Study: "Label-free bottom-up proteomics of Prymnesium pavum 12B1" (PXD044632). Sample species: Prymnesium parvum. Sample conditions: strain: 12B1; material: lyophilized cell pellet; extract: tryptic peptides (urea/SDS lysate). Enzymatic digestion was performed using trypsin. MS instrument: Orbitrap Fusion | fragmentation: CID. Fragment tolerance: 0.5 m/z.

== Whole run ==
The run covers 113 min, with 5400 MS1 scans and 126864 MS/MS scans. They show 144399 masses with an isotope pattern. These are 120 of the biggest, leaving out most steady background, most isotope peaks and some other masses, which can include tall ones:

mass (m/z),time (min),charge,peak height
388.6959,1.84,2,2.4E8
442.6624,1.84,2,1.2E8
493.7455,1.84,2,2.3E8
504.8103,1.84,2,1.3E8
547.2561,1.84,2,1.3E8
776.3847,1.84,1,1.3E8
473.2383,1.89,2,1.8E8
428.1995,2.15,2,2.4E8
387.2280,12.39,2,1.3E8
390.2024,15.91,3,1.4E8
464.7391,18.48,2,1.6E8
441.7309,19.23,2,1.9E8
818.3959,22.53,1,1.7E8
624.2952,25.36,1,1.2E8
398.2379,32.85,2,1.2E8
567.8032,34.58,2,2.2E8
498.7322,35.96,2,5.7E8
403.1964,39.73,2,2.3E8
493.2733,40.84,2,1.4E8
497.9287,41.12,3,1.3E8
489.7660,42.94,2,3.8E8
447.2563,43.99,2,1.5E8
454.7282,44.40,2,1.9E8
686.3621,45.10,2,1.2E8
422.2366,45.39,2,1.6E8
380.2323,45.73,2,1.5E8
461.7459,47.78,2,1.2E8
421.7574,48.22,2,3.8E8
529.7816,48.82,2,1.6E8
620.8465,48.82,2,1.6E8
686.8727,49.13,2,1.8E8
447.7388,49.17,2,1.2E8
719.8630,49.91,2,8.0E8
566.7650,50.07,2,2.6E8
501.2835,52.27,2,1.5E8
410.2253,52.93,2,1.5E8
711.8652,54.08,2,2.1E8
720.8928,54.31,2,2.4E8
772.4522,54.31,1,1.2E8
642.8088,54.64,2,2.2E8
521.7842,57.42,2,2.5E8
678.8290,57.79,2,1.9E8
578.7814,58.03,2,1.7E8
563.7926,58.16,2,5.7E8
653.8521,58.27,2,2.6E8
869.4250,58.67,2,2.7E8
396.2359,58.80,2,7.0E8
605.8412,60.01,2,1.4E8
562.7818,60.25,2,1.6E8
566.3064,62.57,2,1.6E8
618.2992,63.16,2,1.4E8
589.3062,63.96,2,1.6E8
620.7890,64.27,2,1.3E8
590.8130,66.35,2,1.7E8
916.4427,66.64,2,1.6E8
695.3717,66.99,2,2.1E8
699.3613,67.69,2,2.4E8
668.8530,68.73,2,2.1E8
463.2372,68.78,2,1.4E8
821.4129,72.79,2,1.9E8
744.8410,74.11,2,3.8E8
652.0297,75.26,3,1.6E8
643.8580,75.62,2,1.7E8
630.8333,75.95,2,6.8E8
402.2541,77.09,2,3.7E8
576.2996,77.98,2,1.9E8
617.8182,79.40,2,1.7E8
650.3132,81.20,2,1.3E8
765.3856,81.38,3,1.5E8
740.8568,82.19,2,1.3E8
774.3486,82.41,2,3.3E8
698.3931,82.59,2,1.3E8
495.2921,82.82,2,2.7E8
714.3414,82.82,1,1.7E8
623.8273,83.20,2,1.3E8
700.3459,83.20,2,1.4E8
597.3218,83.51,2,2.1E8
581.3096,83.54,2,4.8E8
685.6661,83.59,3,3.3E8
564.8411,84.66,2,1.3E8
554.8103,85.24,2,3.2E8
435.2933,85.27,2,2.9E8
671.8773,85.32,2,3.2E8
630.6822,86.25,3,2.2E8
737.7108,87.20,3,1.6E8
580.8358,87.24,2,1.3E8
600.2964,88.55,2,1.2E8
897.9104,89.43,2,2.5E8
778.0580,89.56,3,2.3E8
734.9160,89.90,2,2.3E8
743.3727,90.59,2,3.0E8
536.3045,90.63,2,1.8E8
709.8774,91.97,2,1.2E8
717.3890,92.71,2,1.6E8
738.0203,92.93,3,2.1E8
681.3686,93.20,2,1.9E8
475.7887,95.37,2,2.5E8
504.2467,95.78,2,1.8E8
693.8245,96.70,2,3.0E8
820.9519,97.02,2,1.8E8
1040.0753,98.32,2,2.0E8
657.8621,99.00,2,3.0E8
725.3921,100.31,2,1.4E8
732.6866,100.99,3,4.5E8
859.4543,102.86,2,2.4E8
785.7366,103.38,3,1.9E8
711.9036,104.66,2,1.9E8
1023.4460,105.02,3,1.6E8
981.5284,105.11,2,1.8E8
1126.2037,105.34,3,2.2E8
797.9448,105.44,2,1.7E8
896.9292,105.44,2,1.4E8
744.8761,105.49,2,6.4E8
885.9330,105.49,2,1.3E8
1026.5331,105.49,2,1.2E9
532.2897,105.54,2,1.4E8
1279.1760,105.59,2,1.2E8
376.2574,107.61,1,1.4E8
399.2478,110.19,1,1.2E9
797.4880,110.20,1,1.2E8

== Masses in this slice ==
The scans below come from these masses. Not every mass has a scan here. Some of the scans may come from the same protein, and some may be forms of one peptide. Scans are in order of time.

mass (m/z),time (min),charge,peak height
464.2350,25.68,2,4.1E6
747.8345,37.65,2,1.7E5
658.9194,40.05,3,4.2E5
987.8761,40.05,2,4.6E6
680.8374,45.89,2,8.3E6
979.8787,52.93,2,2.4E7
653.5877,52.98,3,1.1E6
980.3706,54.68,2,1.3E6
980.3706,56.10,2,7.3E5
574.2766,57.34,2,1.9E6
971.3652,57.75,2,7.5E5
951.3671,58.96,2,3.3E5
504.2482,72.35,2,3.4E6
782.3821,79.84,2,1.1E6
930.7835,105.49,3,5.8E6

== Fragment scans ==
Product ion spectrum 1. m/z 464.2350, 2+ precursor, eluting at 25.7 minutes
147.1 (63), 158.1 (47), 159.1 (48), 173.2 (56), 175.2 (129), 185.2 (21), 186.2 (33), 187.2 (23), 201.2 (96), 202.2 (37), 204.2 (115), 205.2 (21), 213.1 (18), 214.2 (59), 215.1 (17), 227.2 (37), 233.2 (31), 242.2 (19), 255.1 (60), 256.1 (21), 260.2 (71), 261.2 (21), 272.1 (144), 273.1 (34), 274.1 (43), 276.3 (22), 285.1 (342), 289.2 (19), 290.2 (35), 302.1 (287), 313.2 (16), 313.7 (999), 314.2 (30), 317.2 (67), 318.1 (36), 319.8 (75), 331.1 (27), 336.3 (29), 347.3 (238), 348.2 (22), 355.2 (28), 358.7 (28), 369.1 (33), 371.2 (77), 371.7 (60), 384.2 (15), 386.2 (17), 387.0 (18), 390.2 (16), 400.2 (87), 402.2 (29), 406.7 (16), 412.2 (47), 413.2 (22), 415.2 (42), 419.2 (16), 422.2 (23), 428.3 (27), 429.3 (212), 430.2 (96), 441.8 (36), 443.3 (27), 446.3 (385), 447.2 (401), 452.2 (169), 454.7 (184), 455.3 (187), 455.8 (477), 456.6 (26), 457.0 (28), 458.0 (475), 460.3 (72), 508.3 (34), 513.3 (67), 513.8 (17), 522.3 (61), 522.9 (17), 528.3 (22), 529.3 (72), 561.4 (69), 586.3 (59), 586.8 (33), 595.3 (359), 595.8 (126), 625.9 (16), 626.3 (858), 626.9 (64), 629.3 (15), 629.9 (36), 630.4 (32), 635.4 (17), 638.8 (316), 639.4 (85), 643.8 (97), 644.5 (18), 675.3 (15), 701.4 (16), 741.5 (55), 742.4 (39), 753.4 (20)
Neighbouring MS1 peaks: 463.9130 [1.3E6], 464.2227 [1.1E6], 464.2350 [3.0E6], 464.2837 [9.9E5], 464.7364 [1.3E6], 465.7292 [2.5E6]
Hits:
#1 WDPEKPR (confidence 0.99)
Marked peaks:
* 175.2 = y1
* 255.1 = y2-NH3
* 272.1 = y2
* 274.1 = a2
* 302.1 = b2
* 313.7 = y5^2+
* 400.2 = y3
* 455.3 = parent-H2O^2+
* 528.3 = b4
* 529.3 = y4
* 626.3 = y5
* 741.5 = y6

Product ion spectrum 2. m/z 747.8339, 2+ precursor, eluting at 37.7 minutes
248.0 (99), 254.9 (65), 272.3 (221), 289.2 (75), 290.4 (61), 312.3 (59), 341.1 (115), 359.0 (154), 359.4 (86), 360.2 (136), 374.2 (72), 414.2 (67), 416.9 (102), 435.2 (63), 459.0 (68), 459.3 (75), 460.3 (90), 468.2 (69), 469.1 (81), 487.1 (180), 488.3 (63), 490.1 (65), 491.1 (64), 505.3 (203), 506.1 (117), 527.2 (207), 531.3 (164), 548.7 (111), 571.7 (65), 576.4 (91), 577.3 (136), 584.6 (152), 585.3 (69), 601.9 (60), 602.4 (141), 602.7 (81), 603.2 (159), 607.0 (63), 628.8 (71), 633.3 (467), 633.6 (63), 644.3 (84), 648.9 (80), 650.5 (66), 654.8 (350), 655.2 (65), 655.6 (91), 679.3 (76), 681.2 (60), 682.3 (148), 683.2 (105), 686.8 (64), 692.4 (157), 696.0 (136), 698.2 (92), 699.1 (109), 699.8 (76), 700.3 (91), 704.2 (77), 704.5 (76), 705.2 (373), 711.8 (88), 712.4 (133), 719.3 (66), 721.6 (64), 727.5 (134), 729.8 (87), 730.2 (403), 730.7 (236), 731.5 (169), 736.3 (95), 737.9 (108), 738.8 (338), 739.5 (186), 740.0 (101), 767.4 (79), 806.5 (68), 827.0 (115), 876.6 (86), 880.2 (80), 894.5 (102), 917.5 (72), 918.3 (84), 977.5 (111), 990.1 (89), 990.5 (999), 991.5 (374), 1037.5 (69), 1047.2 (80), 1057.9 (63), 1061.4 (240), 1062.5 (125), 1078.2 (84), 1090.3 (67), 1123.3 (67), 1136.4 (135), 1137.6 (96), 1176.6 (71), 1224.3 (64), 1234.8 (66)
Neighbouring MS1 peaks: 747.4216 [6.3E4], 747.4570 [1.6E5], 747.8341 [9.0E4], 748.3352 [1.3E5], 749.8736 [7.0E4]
Hits:
#1 SVSC[Carbamidomethyl]APSTQSMSPR (confidence 0.99)
Marked peaks:
* 272.3 = y2
* 359.0 = y3
* 487.1 = b5-H2O
* 488.3 = b5-H2O iso1
* 490.1 = y4
* 505.3 = b5
* 531.3 = y10^2+
* 577.3 = y5
* 602.4 = b6
* 654.8 = y12^2+
* 704.5 = y13^2+
* 705.2 = y6
* 738.8 = parent-H2O^2+
* 806.5 = y7
* 918.3 = b9
* 990.5 = y9
* 991.5 = y9 iso1
* 1061.4 = y10
* 1062.5 = y10 iso1
* 1136.4 = b11
* 1137.6 = b11 iso1

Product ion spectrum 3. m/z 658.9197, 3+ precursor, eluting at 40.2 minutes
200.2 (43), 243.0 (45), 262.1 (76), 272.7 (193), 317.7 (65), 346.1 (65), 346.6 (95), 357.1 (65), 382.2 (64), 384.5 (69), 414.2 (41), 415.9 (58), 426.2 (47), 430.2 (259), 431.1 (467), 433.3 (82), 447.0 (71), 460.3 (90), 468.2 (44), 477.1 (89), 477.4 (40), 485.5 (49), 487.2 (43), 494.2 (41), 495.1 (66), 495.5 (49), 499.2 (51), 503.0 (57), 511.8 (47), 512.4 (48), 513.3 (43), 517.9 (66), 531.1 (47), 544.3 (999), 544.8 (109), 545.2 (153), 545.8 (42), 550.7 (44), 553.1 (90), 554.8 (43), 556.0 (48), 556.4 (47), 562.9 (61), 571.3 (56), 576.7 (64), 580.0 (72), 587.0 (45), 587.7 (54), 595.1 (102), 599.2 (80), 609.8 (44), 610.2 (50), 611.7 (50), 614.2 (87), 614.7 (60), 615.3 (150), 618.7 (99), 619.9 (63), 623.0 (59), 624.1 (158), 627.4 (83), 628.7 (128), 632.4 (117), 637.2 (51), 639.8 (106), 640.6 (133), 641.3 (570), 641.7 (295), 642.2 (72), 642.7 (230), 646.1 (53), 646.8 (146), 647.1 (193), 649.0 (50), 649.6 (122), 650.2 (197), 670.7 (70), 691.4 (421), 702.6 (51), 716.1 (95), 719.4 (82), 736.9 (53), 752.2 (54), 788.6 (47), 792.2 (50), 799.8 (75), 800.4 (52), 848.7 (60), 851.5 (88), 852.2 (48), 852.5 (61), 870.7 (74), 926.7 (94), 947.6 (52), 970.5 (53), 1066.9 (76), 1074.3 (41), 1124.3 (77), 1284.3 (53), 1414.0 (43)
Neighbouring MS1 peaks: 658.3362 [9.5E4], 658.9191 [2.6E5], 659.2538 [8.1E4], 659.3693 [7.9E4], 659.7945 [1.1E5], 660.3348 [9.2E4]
Hits:
#1 NDEGSM[Oxidation]SDTNGC[Carbamidomethyl]FPGQSR (confidence 0.99)
Marked peaks:
* 262.1 = y2
* 272.7 = y5^2+
* 430.2 = y4-NH3
* 477.1 = b9^2+
* 511.8 = y9^2+
* 544.3 = y5
* 650.2 = b6
* 691.4 = y6
* 716.1 = b13^2+
* 736.9 = y13^2+
* 851.5 = y7
* 852.2 = b8
* 1124.3 = b11
* 1284.3 = b12

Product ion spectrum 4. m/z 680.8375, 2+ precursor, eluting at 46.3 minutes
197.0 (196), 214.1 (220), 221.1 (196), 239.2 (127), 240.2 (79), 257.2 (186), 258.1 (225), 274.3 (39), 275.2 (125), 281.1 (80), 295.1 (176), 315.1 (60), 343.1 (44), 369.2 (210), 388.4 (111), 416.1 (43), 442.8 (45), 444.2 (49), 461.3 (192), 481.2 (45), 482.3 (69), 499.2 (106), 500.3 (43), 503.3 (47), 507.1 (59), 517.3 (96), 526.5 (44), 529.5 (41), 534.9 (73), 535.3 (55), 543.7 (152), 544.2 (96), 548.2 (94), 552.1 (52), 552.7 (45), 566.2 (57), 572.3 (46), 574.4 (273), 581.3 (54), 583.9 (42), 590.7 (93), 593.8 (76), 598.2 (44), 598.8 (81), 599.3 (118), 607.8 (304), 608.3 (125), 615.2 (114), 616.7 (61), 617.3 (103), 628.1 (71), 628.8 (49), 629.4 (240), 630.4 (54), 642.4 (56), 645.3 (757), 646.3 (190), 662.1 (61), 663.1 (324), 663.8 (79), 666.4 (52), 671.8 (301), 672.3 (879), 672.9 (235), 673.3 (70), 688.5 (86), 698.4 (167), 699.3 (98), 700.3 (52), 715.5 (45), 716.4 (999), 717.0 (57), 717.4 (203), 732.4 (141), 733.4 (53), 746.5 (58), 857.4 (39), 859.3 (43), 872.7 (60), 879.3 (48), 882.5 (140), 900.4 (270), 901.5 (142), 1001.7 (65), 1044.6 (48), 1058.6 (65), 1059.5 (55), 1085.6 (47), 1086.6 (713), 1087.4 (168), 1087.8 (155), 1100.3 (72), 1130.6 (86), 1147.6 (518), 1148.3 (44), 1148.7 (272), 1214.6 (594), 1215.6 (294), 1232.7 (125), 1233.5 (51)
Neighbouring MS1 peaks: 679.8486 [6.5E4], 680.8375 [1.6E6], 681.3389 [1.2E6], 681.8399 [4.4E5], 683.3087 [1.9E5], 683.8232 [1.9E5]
Hits:
#1 GRPGNFSPSWQK (confidence 0.99)
Marked peaks:
* 214.1 = b2
* 257.2 = y2-H2O
* 258.1 = y2-NH3
* 275.2 = y2
* 444.2 = y3-NH3
* 461.3 = y3
* 482.3 = b5
* 548.2 = y4
* 574.4 = y10^2+
* 607.8 = b11^2+
* 629.4 = b6
* 630.4 = b6 iso1
* 645.3 = y5
* 646.3 = y5 iso1
* 672.3 = parent-H2O^2+
* 698.4 = b7-H2O
* 715.5 = y6-NH3
* 716.4 = b7
* 732.4 = y6
* 733.4 = y6 iso1
* 882.5 = b9-H2O
* 900.4 = b9
* 901.5 = b9 iso1
* 1086.6 = b10
* 1087.4 = b10 iso1
* 1130.6 = y10-NH3
* 1147.6 = y10
* 1214.6 = b11
* 1215.6 = b11 iso1

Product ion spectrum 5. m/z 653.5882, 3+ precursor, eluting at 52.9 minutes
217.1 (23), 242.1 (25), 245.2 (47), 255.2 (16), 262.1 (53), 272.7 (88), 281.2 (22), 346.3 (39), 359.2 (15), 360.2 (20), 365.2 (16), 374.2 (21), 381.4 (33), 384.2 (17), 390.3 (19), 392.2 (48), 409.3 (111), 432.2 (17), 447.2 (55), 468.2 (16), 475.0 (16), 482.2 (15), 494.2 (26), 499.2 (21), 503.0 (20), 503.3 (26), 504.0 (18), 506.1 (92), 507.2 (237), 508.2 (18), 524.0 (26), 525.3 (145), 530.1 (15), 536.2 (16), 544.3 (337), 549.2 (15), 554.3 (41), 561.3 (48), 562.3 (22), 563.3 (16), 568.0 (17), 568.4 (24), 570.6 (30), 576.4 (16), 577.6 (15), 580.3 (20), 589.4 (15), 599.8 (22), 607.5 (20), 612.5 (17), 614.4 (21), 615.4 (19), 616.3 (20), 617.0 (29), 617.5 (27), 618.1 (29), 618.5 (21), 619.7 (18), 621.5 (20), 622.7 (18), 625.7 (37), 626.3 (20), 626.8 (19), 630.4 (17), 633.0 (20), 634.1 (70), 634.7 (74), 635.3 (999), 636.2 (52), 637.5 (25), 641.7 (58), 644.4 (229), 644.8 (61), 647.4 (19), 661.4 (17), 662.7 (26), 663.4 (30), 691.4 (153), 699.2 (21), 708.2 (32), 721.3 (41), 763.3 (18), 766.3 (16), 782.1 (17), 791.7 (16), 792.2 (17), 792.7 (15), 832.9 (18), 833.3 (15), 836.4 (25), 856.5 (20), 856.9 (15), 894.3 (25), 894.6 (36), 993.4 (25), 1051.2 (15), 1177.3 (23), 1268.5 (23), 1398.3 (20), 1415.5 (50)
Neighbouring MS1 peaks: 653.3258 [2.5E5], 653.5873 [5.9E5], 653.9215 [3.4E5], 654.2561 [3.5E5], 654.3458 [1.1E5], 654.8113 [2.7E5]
Relative to scan 3, this peptide measures about 15.99 Da lighter. Shared peaks include scan 3's y2, y5, y5^2+ and y6. Moved by the same mass: that scan's b6 to 634.1, b8 to 836.4, b12 to 1268.5.
Hits:
#1 NDEGSMSDTNGC[Carbamidomethyl]FPGQSR (confidence 0.99)
Marked peaks:
* 245.2 = y2-NH3
* 262.1 = y2
* 272.7 = y5^2+
* 346.3 = y6^2+
* 447.2 = y4
* 544.3 = y5
* 616.3 = b6-H2O
* 625.7 = b12-H2O^2+
* 634.1 = b6
* 634.7 = b12^2+
* 663.4 = y12^2+
* 691.4 = y6
* 699.2 = b13-H2O^2+
* 721.3 = b7
* 836.4 = b8
* 1268.5 = b12
* 1415.5 = b13

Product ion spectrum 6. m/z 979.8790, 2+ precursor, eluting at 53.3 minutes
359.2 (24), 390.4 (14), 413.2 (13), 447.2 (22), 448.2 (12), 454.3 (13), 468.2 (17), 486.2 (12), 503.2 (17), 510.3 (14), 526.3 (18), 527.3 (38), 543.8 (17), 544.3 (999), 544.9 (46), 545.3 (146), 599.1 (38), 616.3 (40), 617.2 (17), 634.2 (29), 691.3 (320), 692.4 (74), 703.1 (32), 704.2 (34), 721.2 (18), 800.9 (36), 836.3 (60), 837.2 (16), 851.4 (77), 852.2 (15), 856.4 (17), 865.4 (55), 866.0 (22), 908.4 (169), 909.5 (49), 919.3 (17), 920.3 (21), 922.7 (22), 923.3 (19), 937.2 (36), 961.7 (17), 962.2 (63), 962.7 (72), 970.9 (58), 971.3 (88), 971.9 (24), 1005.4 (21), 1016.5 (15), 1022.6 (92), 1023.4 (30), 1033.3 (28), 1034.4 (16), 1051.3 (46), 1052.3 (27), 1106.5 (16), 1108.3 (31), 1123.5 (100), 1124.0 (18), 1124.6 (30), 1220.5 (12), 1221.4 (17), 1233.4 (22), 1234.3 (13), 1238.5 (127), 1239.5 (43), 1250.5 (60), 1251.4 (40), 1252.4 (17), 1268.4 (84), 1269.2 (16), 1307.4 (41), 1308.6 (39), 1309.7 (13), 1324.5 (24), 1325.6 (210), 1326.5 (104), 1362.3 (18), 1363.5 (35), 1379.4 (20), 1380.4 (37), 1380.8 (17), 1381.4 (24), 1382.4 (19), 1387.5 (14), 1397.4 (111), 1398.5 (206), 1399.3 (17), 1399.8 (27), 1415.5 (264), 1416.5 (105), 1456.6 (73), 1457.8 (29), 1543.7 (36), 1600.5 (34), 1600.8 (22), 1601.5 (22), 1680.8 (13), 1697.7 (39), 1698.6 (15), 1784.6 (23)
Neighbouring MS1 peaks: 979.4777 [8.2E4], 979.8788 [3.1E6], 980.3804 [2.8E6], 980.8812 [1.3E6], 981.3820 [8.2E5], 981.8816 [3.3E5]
The same neutral mass as scan 5, at another charge and at about the same time. Recurring here: scan 5's b6, b8, b12, b13, y4, y5 and y6.
Hits:
#1 NDEGSMSDTNGC[Carbamidomethyl]FPGQSR (confidence 0.99)
Marked peaks:
* 359.2 = b3
* 447.2 = y4
* 527.3 = y5-NH3
* 544.3 = y5
* 616.3 = b6-H2O
* 634.2 = b6
* 691.3 = y6
* 692.4 = y6 iso1
* 704.2 = b7-NH3
* 800.9 = y15^2+
* 836.3 = b8
* 837.2 = b8 iso1
* 851.4 = y7
* 865.4 = y16^2+
* 908.4 = y8
* 909.5 = y8 iso1
* 920.3 = b9-NH3
* 937.2 = b9
* 970.9 = parent-H2O^2+
* 1005.4 = y9-NH3
* 1022.6 = y9
* 1033.3 = b10-H2O
* 1051.3 = b10
* 1052.3 = b10 iso1
* 1108.3 = b11
* 1123.5 = y10
* 1238.5 = y11
* 1239.5 = y11 iso1
* 1250.5 = b12-H2O
* 1268.4 = b12
* 1325.6 = y12
* 1326.5 = y12 iso1
* 1397.4 = b13-H2O
* 1398.5 = b13-NH3
* 1399.3 = b13-NH3 iso1
* 1415.5 = b13
* 1416.5 = b13 iso1
* 1456.6 = y13
* 1457.8 = y13 iso1
* 1543.7 = y14
* 1697.7 = b16
* 1698.6 = b16 iso1
* 1784.6 = b17

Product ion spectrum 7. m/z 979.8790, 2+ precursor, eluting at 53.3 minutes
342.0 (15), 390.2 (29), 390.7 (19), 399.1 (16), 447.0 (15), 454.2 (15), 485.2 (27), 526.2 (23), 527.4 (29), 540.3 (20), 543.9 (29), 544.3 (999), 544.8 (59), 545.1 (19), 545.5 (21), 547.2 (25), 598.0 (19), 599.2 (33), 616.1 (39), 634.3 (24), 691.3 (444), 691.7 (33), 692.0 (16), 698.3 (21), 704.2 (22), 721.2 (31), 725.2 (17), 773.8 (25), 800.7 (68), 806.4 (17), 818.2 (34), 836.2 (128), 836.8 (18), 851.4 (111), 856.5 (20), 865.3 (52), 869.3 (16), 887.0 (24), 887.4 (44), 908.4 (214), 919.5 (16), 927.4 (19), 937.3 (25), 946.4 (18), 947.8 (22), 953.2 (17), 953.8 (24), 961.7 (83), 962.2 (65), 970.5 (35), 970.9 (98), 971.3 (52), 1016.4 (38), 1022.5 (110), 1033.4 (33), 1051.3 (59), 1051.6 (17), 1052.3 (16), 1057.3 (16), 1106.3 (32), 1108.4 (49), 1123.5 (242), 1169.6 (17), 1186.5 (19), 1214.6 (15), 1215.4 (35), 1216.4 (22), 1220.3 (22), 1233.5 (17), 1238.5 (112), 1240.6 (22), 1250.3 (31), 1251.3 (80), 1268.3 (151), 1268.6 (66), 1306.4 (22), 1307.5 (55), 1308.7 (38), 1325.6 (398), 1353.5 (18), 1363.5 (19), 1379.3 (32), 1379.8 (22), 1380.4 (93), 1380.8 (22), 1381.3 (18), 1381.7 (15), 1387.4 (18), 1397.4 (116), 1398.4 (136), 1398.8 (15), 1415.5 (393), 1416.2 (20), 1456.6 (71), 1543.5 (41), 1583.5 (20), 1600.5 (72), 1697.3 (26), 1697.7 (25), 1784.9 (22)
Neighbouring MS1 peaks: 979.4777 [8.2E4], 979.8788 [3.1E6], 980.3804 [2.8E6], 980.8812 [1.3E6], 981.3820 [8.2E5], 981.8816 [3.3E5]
Same precursor as scan 6 and at about the same time. Recurring here: that scan's y8, y9, y10, y11, y12, y13, y14 and y16^2+.
Hits:
#1 NDEGSMSDTNGC[Carbamidomethyl]FPGQSR (confidence 0.99)
Marked peaks:
* 390.2 = y3
* 485.2 = b5-H2O
* 526.2 = y5-H2O
* 544.3 = y5
* 616.1 = b6-H2O
* 634.3 = b6
* 691.3 = y6
* 704.2 = b7-NH3
* 721.2 = b7
* 818.2 = b8-H2O
* 836.2 = b8
* 851.4 = y7
* 865.3 = y16^2+
* 908.4 = y8
* 937.3 = b9
* 970.9 = parent-H2O^2+
* 1022.5 = y9
* 1033.4 = b10-H2O
* 1051.3 = b10
* 1108.4 = b11
* 1123.5 = y10
* 1238.5 = y11
* 1250.3 = b12-H2O
* 1251.3 = b12-NH3
* 1268.3 = b12
* 1307.5 = y12-H2O
* 1308.7 = y12-H2O iso1
* 1325.6 = y12
* 1397.4 = b13-H2O
* 1398.4 = b13-NH3
* 1415.5 = b13
* 1456.6 = y13
* 1543.5 = y14
* 1600.5 = y15
* 1697.7 = b16

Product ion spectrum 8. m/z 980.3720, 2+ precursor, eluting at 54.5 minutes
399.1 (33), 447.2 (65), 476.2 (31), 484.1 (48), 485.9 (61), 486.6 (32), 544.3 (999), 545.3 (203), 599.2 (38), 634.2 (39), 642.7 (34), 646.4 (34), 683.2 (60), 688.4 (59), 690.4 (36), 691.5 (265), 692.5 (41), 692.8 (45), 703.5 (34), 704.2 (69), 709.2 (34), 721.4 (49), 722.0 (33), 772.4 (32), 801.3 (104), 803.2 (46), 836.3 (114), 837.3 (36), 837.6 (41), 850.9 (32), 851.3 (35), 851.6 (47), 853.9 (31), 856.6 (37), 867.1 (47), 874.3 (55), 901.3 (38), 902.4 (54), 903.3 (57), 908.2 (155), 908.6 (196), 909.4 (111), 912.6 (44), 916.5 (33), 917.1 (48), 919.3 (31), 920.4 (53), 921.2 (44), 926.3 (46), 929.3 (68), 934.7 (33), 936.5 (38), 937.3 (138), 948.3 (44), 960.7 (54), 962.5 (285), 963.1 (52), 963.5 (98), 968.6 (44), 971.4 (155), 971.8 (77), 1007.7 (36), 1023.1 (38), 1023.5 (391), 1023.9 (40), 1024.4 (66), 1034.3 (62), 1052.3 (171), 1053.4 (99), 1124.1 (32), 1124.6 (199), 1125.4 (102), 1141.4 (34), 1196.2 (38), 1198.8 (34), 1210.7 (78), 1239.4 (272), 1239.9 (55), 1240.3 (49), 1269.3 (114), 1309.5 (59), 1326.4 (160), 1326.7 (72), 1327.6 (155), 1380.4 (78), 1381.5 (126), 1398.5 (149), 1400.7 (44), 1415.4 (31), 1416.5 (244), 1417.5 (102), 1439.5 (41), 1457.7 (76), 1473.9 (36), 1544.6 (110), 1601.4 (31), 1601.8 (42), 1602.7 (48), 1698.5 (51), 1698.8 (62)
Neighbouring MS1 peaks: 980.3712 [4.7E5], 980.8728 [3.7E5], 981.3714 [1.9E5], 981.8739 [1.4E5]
Against scan 6, this peptide measures about 0.99 Da heavier. Recurring here: that scan's b8, b9, y4, y5, y6, y7, y8 and y15^2+.
Hits:
#1 NDEGSMSDTN[Deamidated]GC[Carbamidomethyl]FPGQSR (confidence 0.99)
Marked peaks:
* 399.1 = b4-NH3
* 447.2 = y4
* 544.3 = y5
* 545.3 = y5 iso1
* 634.2 = b6
* 691.5 = y6
* 692.5 = y6 iso1
* 704.2 = b7-NH3
* 801.3 = y15^2+
* 836.3 = b8
* 837.3 = b8 iso1
* 851.3 = y7
* 908.6 = y8
* 909.4 = y8 iso1
* 919.3 = b9-H2O
* 920.4 = b9-NH3
* 937.3 = b9
* 971.4 = parent-H2O^2+
* 1023.5 = y9
* 1034.3 = b10-H2O
* 1052.3 = b10
* 1053.4 = b10 iso1
* 1124.6 = y10
* 1125.4 = y10 iso1
* 1239.4 = y11
* 1269.3 = b12
* 1309.5 = y12-NH3
* 1326.4 = y12
* 1398.5 = b13-H2O
* 1416.5 = b13
* 1417.5 = b13 iso1
* 1439.5 = y13-H2O
* 1457.7 = y13
* 1544.6 = y14
* 1601.8 = y15
* 1602.7 = y15 iso1
* 1698.5 = b16

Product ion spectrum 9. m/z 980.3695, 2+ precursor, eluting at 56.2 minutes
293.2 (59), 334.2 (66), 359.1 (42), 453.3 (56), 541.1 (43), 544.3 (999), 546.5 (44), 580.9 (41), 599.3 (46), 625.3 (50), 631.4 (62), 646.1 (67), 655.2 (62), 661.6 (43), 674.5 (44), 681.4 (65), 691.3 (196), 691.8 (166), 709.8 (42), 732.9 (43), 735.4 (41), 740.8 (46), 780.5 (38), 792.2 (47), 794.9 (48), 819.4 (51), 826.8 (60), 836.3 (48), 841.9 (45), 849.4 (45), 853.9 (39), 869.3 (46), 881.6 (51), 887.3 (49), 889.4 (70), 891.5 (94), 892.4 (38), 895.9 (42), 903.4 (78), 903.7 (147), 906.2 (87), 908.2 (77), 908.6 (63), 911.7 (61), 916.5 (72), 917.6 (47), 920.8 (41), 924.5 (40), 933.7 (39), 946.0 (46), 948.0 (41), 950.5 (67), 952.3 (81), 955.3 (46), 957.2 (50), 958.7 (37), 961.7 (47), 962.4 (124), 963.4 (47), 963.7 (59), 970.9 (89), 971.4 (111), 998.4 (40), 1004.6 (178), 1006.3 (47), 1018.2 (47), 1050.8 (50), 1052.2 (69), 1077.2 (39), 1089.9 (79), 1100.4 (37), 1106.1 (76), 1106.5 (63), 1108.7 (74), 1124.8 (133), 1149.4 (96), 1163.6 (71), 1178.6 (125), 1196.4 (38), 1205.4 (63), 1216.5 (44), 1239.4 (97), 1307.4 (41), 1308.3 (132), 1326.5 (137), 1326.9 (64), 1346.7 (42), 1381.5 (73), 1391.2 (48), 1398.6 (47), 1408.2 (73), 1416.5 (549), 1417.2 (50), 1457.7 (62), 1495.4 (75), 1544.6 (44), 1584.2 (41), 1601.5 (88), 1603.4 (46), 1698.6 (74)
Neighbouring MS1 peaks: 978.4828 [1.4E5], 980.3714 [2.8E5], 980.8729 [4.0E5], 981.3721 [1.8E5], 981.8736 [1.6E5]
Same precursor as scan 8, but 2 min later. Recurring here: scan 8's y5, y6, y8, y11, y12, y13, y14 and y15.
Hits:
#1 NDEGSMSDTN[Deamidated]GC[Carbamidomethyl]FPGQSR (confidence 0.98)
Marked peaks:
* 359.1 = b3
* 544.3 = y5
* 691.3 = y6
* 836.3 = b8
* 891.5 = y8-NH3
* 892.4 = y8-NH3 iso1
* 908.2 = y8
* 971.4 = parent-H2O^2+
* 1006.3 = y9-NH3
* 1052.2 = b10
* 1106.5 = y10-H2O
* 1239.4 = y11
* 1326.5 = y12
* 1416.5 = b13
* 1457.7 = y13
* 1495.4 = b14-H2O
* 1544.6 = y14
* 1601.5 = y15
* 1698.6 = b16

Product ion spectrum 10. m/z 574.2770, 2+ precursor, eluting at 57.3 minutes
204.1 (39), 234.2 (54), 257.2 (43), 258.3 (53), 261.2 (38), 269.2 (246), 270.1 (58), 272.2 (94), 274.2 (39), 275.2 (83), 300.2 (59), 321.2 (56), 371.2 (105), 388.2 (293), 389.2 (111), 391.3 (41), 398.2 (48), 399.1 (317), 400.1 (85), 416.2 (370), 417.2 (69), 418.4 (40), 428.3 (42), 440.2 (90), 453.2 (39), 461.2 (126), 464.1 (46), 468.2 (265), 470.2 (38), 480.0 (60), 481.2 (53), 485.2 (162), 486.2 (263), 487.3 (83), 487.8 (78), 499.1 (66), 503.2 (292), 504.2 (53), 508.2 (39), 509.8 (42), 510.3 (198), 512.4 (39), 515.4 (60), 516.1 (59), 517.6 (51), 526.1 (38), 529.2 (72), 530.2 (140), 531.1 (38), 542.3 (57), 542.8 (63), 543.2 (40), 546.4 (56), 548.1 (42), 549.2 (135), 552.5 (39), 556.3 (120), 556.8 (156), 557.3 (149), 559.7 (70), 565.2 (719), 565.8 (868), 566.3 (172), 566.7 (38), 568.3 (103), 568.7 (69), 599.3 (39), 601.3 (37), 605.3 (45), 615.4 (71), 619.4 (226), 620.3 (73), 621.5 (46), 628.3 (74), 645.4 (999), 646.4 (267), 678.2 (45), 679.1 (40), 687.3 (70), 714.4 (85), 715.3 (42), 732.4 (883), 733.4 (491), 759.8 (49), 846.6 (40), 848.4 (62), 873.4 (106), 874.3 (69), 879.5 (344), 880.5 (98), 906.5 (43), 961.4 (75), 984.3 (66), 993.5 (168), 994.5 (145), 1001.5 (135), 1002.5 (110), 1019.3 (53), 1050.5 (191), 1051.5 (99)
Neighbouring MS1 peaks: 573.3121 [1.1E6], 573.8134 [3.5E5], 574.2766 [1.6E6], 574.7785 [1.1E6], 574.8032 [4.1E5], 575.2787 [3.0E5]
Compared with scan 4, this peptide measures about 213.12 Da lighter. Recurring here: scan 4's y2, y3, y5 and y6. Shifted by that mass: that scan's b5 to 269.2 (b3 here), b6 to 416.2 (b4 here), b7 to 503.2 (b5 here), b9 to 687.3 (b7 here), b10 to 873.4 (b8 here).
Hits:
#1 PGNFSPSWQK (confidence 0.99)
Marked peaks:
* 257.2 = y2-H2O
* 258.3 = y2-NH3
* 269.2 = b3
* 275.2 = y2
* 388.2 = a4
* 398.2 = b4-H2O
* 399.1 = b4-NH3
* 400.1 = b4-NH3 iso1
* 416.2 = b4
* 417.2 = b4 iso1
* 440.2 = y7^2+
* 461.2 = y3
* 485.2 = b5-H2O
* 486.2 = b5-NH3
* 487.3 = b5-NH3 iso1
* 503.2 = b5
* 504.2 = b5 iso1
* 530.2 = y4-H2O
* 531.1 = y4-H2O iso1
* 565.2 = parent-H2O^2+
* 628.3 = y5-NH3
* 645.4 = y5
* 646.4 = y5 iso1
* 687.3 = b7
* 714.4 = y6-H2O
* 732.4 = y6
* 733.4 = y6 iso1
* 873.4 = b8
* 874.3 = b8 iso1
* 879.5 = y7
* 880.5 = y7 iso1
* 993.5 = y8
* 1001.5 = b9
* 1002.5 = b9 iso1
* 1050.5 = y9
* 1051.5 = y9 iso1

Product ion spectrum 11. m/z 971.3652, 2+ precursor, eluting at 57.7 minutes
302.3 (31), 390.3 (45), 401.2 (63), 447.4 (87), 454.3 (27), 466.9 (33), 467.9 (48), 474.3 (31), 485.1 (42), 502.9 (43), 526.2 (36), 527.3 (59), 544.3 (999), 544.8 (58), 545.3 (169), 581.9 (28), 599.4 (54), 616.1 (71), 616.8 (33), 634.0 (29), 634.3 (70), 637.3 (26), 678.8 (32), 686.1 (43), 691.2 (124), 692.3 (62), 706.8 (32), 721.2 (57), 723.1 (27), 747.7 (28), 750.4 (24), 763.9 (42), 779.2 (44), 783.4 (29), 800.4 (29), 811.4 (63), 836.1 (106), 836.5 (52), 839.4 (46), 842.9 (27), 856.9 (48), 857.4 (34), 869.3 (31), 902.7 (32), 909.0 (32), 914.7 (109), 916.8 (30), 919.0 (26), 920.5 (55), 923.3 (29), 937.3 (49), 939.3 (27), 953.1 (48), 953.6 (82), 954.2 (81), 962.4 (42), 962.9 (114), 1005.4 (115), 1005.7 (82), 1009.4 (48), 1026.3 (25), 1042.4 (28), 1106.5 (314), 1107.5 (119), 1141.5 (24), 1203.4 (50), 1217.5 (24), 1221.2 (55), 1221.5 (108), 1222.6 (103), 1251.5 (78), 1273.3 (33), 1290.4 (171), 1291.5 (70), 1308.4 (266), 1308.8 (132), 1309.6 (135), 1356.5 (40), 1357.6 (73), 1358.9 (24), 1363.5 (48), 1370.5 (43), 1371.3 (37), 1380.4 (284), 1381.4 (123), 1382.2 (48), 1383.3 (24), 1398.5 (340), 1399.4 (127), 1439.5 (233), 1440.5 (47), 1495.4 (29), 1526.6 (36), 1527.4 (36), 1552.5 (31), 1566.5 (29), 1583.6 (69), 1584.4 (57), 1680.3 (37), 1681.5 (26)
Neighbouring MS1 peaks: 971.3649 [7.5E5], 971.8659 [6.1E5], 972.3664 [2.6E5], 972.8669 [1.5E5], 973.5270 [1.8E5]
Compared with scan 5, the neutral mass is about 17.03 Da lighter. Recurring here: scan 5's b6, b7, b8, y4, y5 and y6. Shifted by that mass: that scan's b12 to 1251.5, b13 to 1398.5.
Hits:
#1 NDEGSMSDTN[Ammonia-loss]GC[Carbamidomethyl]FPGQSR (confidence 0.75)
Marked peaks:
* 390.3 = y3
* 447.4 = y4
* 485.1 = b5-H2O
* 527.3 = y5-NH3
* 544.3 = y5
* 616.1 = b6-H2O
* 634.3 = b6
* 691.2 = y6
* 692.3 = y6 iso1
* 721.2 = b7
* 836.1 = b8
* 914.7 = y17^2+
* 920.5 = b9-NH3
* 937.3 = b9
* 1005.4 = y9
* 1106.5 = y10
* 1107.5 = y10 iso1
* 1203.4 = y11-H2O
* 1221.5 = y11
* 1222.6 = y11 iso1
* 1251.5 = b12
* 1308.4 = y12
* 1380.4 = b13-H2O
* 1398.5 = b13
* 1399.4 = b13 iso1
* 1439.5 = y13
* 1440.5 = y13 iso1
* 1526.6 = y14
* 1527.4 = y14 iso1
* 1552.5 = b15
* 1583.6 = y15
* 1584.4 = y15 iso1

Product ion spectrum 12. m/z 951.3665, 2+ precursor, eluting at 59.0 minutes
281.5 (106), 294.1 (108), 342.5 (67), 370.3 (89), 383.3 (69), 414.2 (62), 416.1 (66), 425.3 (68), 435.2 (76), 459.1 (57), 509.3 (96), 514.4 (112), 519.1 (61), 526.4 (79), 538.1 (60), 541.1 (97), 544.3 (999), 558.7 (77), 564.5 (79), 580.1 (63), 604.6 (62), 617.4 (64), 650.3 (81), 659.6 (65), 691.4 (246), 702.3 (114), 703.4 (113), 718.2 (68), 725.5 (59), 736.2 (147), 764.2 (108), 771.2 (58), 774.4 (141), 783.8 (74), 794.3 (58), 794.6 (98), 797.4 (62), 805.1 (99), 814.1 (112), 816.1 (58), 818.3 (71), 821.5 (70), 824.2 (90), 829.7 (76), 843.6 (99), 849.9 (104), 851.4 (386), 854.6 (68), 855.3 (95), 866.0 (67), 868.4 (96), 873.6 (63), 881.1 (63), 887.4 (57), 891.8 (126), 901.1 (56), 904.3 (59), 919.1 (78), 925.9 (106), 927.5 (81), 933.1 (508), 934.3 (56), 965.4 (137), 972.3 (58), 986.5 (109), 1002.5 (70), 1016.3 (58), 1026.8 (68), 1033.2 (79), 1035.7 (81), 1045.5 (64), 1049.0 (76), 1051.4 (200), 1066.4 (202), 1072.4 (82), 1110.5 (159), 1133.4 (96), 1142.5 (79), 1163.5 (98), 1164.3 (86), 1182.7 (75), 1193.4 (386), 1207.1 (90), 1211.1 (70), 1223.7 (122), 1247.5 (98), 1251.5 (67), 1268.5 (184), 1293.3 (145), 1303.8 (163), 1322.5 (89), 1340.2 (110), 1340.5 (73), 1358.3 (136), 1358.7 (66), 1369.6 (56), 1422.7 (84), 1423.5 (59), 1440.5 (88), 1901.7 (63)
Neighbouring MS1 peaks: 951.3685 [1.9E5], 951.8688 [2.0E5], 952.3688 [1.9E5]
Relative to scan 5, this peptide measures about 57.02 Da lighter. Shared peaks include scan 5's y5 and y6. Moved by the same mass: that scan's b13 to 1358.3.
Hits:
#1 NDEGSMSDTNGCFPGQSR (confidence 0.90)
Marked peaks:
* 416.1 = b4
* 526.4 = y5-H2O
* 544.3 = y5
* 691.4 = y6
* 794.3 = y7
* 818.3 = b8-H2O
* 851.4 = y8
* 965.4 = y9
* 1051.4 = b10
* 1066.4 = y10
* 1163.5 = y11-H2O
* 1164.3 = y11-H2O iso1
* 1193.4 = b12-H2O
* 1251.5 = y12-NH3
* 1268.5 = y12
* 1340.5 = b13-H2O
* 1358.3 = b13

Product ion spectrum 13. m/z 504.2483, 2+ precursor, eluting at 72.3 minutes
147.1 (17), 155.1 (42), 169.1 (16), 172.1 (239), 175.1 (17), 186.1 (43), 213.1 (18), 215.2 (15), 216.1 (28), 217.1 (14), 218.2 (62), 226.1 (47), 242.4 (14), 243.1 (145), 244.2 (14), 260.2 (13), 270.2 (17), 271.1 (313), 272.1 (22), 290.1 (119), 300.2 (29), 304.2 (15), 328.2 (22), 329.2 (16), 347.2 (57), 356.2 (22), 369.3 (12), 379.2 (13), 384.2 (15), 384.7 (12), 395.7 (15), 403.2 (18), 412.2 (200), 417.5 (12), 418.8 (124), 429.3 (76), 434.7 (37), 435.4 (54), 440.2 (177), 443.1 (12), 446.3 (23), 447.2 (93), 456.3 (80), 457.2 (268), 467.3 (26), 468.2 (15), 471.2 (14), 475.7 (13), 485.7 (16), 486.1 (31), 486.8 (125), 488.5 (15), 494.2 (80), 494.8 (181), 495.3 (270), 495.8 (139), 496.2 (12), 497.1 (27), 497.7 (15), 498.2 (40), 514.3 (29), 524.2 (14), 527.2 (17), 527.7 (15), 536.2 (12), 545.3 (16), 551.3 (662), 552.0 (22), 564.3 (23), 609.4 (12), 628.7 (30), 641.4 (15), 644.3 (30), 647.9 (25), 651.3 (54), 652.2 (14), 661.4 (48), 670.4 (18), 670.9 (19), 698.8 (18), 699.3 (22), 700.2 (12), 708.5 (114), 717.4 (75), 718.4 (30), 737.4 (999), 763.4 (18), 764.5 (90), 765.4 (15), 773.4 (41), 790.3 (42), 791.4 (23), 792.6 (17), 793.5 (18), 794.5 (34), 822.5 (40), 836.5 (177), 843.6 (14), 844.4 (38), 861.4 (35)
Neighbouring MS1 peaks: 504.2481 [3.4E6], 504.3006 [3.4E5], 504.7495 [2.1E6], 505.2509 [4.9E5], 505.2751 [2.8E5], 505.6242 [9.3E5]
Hits:
#1 GNVWGFEAK (confidence 0.99)
Marked peaks:
* 155.1 = b2-NH3
* 172.1 = b2
* 218.2 = y2
* 243.1 = a3
* 271.1 = b3
* 347.2 = y3
* 418.8 = y7^2+
* 429.3 = a4
* 440.2 = b4-NH3
* 457.2 = b4
* 494.2 = y4
* 495.3 = parent-H2O^2+
* 497.1 = b5-NH3
* 514.3 = b5
* 551.3 = y5
* 644.3 = b6-NH3
* 661.4 = b6
* 737.4 = y6
* 773.4 = b7-NH3
* 790.3 = b7
* 791.4 = b7 iso1
* 836.5 = y7
* 844.4 = b8-NH3
* 861.4 = b8

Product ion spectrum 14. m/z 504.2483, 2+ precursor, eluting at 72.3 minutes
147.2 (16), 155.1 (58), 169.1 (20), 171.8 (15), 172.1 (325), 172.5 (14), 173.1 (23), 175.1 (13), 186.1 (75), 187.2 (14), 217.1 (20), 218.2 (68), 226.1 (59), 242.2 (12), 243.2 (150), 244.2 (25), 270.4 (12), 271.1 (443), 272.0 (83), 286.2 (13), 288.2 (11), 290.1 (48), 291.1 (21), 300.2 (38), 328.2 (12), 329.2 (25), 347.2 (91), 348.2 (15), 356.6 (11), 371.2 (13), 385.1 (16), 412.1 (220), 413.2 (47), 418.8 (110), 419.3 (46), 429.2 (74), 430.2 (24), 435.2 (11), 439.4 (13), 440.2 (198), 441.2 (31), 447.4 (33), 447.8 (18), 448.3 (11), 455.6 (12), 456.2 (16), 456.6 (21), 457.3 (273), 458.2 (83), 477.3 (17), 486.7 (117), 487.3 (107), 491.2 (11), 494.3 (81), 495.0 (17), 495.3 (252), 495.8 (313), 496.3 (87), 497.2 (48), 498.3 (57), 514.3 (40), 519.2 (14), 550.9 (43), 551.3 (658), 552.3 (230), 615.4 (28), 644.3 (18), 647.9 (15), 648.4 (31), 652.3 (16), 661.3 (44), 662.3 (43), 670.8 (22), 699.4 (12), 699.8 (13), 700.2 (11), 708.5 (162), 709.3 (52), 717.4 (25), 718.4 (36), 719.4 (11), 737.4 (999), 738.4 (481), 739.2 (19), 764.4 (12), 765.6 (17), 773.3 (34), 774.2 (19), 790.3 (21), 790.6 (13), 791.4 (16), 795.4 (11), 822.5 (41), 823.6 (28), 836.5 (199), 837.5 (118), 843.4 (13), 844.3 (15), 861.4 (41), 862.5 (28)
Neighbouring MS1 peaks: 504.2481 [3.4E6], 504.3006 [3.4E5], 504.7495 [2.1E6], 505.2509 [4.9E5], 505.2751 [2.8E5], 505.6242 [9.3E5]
The same precursor as scan 13 and at about the same time. Recurring here: that scan's b8, y2, y3, y4, y5, y6, y7 and y7^2+.
Hits:
#1 GNVWGFEAK (confidence 0.99)
Marked peaks:
* 155.1 = b2-NH3
* 172.1 = b2
* 218.2 = y2
* 243.2 = a3
* 271.1 = b3
* 329.2 = y3-H2O
* 347.2 = y3
* 418.8 = y7^2+
* 429.2 = a4
* 440.2 = b4-NH3
* 441.2 = b4-NH3 iso1
* 457.3 = b4
* 458.2 = b4 iso1
* 494.3 = y4
* 495.3 = parent-H2O^2+
* 514.3 = b5
* 551.3 = y5
* 552.3 = y5 iso1
* 661.3 = b6
* 737.4 = y6
* 738.4 = y6 iso1
* 773.3 = b7-NH3
* 774.2 = b7-NH3 iso1
* 790.3 = b7
* 836.5 = y7
* 837.5 = y7 iso1
* 861.4 = b8
* 862.5 = b8 iso1

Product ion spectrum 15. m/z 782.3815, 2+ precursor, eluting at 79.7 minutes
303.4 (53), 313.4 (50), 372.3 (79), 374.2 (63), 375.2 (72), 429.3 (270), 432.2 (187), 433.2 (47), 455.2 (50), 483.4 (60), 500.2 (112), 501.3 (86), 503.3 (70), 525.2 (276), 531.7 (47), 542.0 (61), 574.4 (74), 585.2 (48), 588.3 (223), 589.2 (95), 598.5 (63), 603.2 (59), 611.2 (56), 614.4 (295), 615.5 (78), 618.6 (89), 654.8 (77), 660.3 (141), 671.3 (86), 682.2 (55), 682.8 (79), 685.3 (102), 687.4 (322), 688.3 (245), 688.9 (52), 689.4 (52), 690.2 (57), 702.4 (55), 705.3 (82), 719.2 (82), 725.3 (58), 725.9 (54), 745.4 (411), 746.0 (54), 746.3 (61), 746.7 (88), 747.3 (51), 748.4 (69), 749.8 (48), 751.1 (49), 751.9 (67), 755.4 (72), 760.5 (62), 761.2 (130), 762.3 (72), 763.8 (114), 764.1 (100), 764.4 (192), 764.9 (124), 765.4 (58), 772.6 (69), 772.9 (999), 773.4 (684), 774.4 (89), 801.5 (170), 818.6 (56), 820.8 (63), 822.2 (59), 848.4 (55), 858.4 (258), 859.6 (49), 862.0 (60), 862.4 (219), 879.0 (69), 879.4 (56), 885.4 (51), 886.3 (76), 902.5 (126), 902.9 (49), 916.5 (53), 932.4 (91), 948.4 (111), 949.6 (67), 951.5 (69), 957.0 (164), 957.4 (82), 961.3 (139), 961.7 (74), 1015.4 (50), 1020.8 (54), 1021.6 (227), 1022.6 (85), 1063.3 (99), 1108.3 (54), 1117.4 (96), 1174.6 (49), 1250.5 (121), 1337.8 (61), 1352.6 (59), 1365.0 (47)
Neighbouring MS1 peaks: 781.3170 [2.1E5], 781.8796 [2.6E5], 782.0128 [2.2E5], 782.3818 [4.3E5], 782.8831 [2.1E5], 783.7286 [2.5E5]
Hits:
#1 LIDNFVTEEEAQR (confidence 0.99)
Marked peaks:
* 374.2 = y3
* 503.3 = y4
* 585.2 = b5-H2O
* 603.2 = b5
* 685.3 = b6-NH3
* 702.4 = b6
* 761.2 = y6
* 762.3 = y6 iso1
* 772.9 = parent-H2O^2+
* 862.4 = y7
* 932.4 = b8
* 961.3 = y8
* 1108.3 = y9

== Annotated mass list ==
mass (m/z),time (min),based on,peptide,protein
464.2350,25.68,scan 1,WDPEKPR,Uncharacterized protein (A0AB34JF42)
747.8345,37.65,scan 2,SVSC[Carbamidomethyl]APSTQSMSPR,Procollagen-proline 4-dioxygenase (A0AB34K1Z9)
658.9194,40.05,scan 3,NDEGSM[Oxidation]SDTNGC[Carbamidomethyl]FPGQSR,Uncharacterized protein (A0AB34JF42)
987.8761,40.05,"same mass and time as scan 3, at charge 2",NDEGSM[Oxidation]SDTNGC[Carbamidomethyl]FPGQSR,Uncharacterized protein (A0AB34JF42)
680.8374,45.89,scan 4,GRPGNFSPSWQK,Uncharacterized protein (A0AB34JF42)
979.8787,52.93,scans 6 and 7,NDEGSMSDTNGC[Carbamidomethyl]FPGQSR,Uncharacterized protein (A0AB34JF42)
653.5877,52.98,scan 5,NDEGSMSDTNGC[Carbamidomethyl]FPGQSR,Uncharacterized protein (A0AB34JF42)
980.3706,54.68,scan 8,NDEGSMSDTN[Deamidated]GC[Carbamidomethyl]FPGQSR,Uncharacterized protein (A0AB34JF42)
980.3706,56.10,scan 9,NDEGSMSDTN[Deamidated]GC[Carbamidomethyl]FPGQSR,Uncharacterized protein (A0AB34JF42)
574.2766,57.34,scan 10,PGNFSPSWQK,Uncharacterized protein (A0AB34JF42)
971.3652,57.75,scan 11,NDEGSMSDTN[Ammonia-loss]GC[Carbamidomethyl]FPGQSR (uncertain),"Uncharacterized protein (A0AB34JF42), if the peptide is right"
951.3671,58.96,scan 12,NDEGSMSDTNGCFPGQSR,Uncharacterized protein (A0AB34JF42)
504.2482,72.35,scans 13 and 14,GNVWGFEAK,Uncharacterized protein (A0AB34JF42)
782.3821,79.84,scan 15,LIDNFVTEEEAQR,Procollagen-proline 4-dioxygenase (A0AB34K1Z9)
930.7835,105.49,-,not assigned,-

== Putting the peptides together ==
- Scans 1, 3, 4, 5, 6, 7, 8, 9, 10, 12, 13 and 14: 5 peptides of Uncharacterized protein (AB1Y20_022078, A0AB34JF42). These scans cover residues 36-44, 51-57, 68-85 and 120-131 of its 137 residues. Scan 11 may belong here too.
- Scans 2 and 15: 2 peptides of Procollagen-proline 4-dioxygenase (AB1Y20_015952, A0AB34K1Z9). These scans cover residues 352-365 and 405-417 of its 582 residues.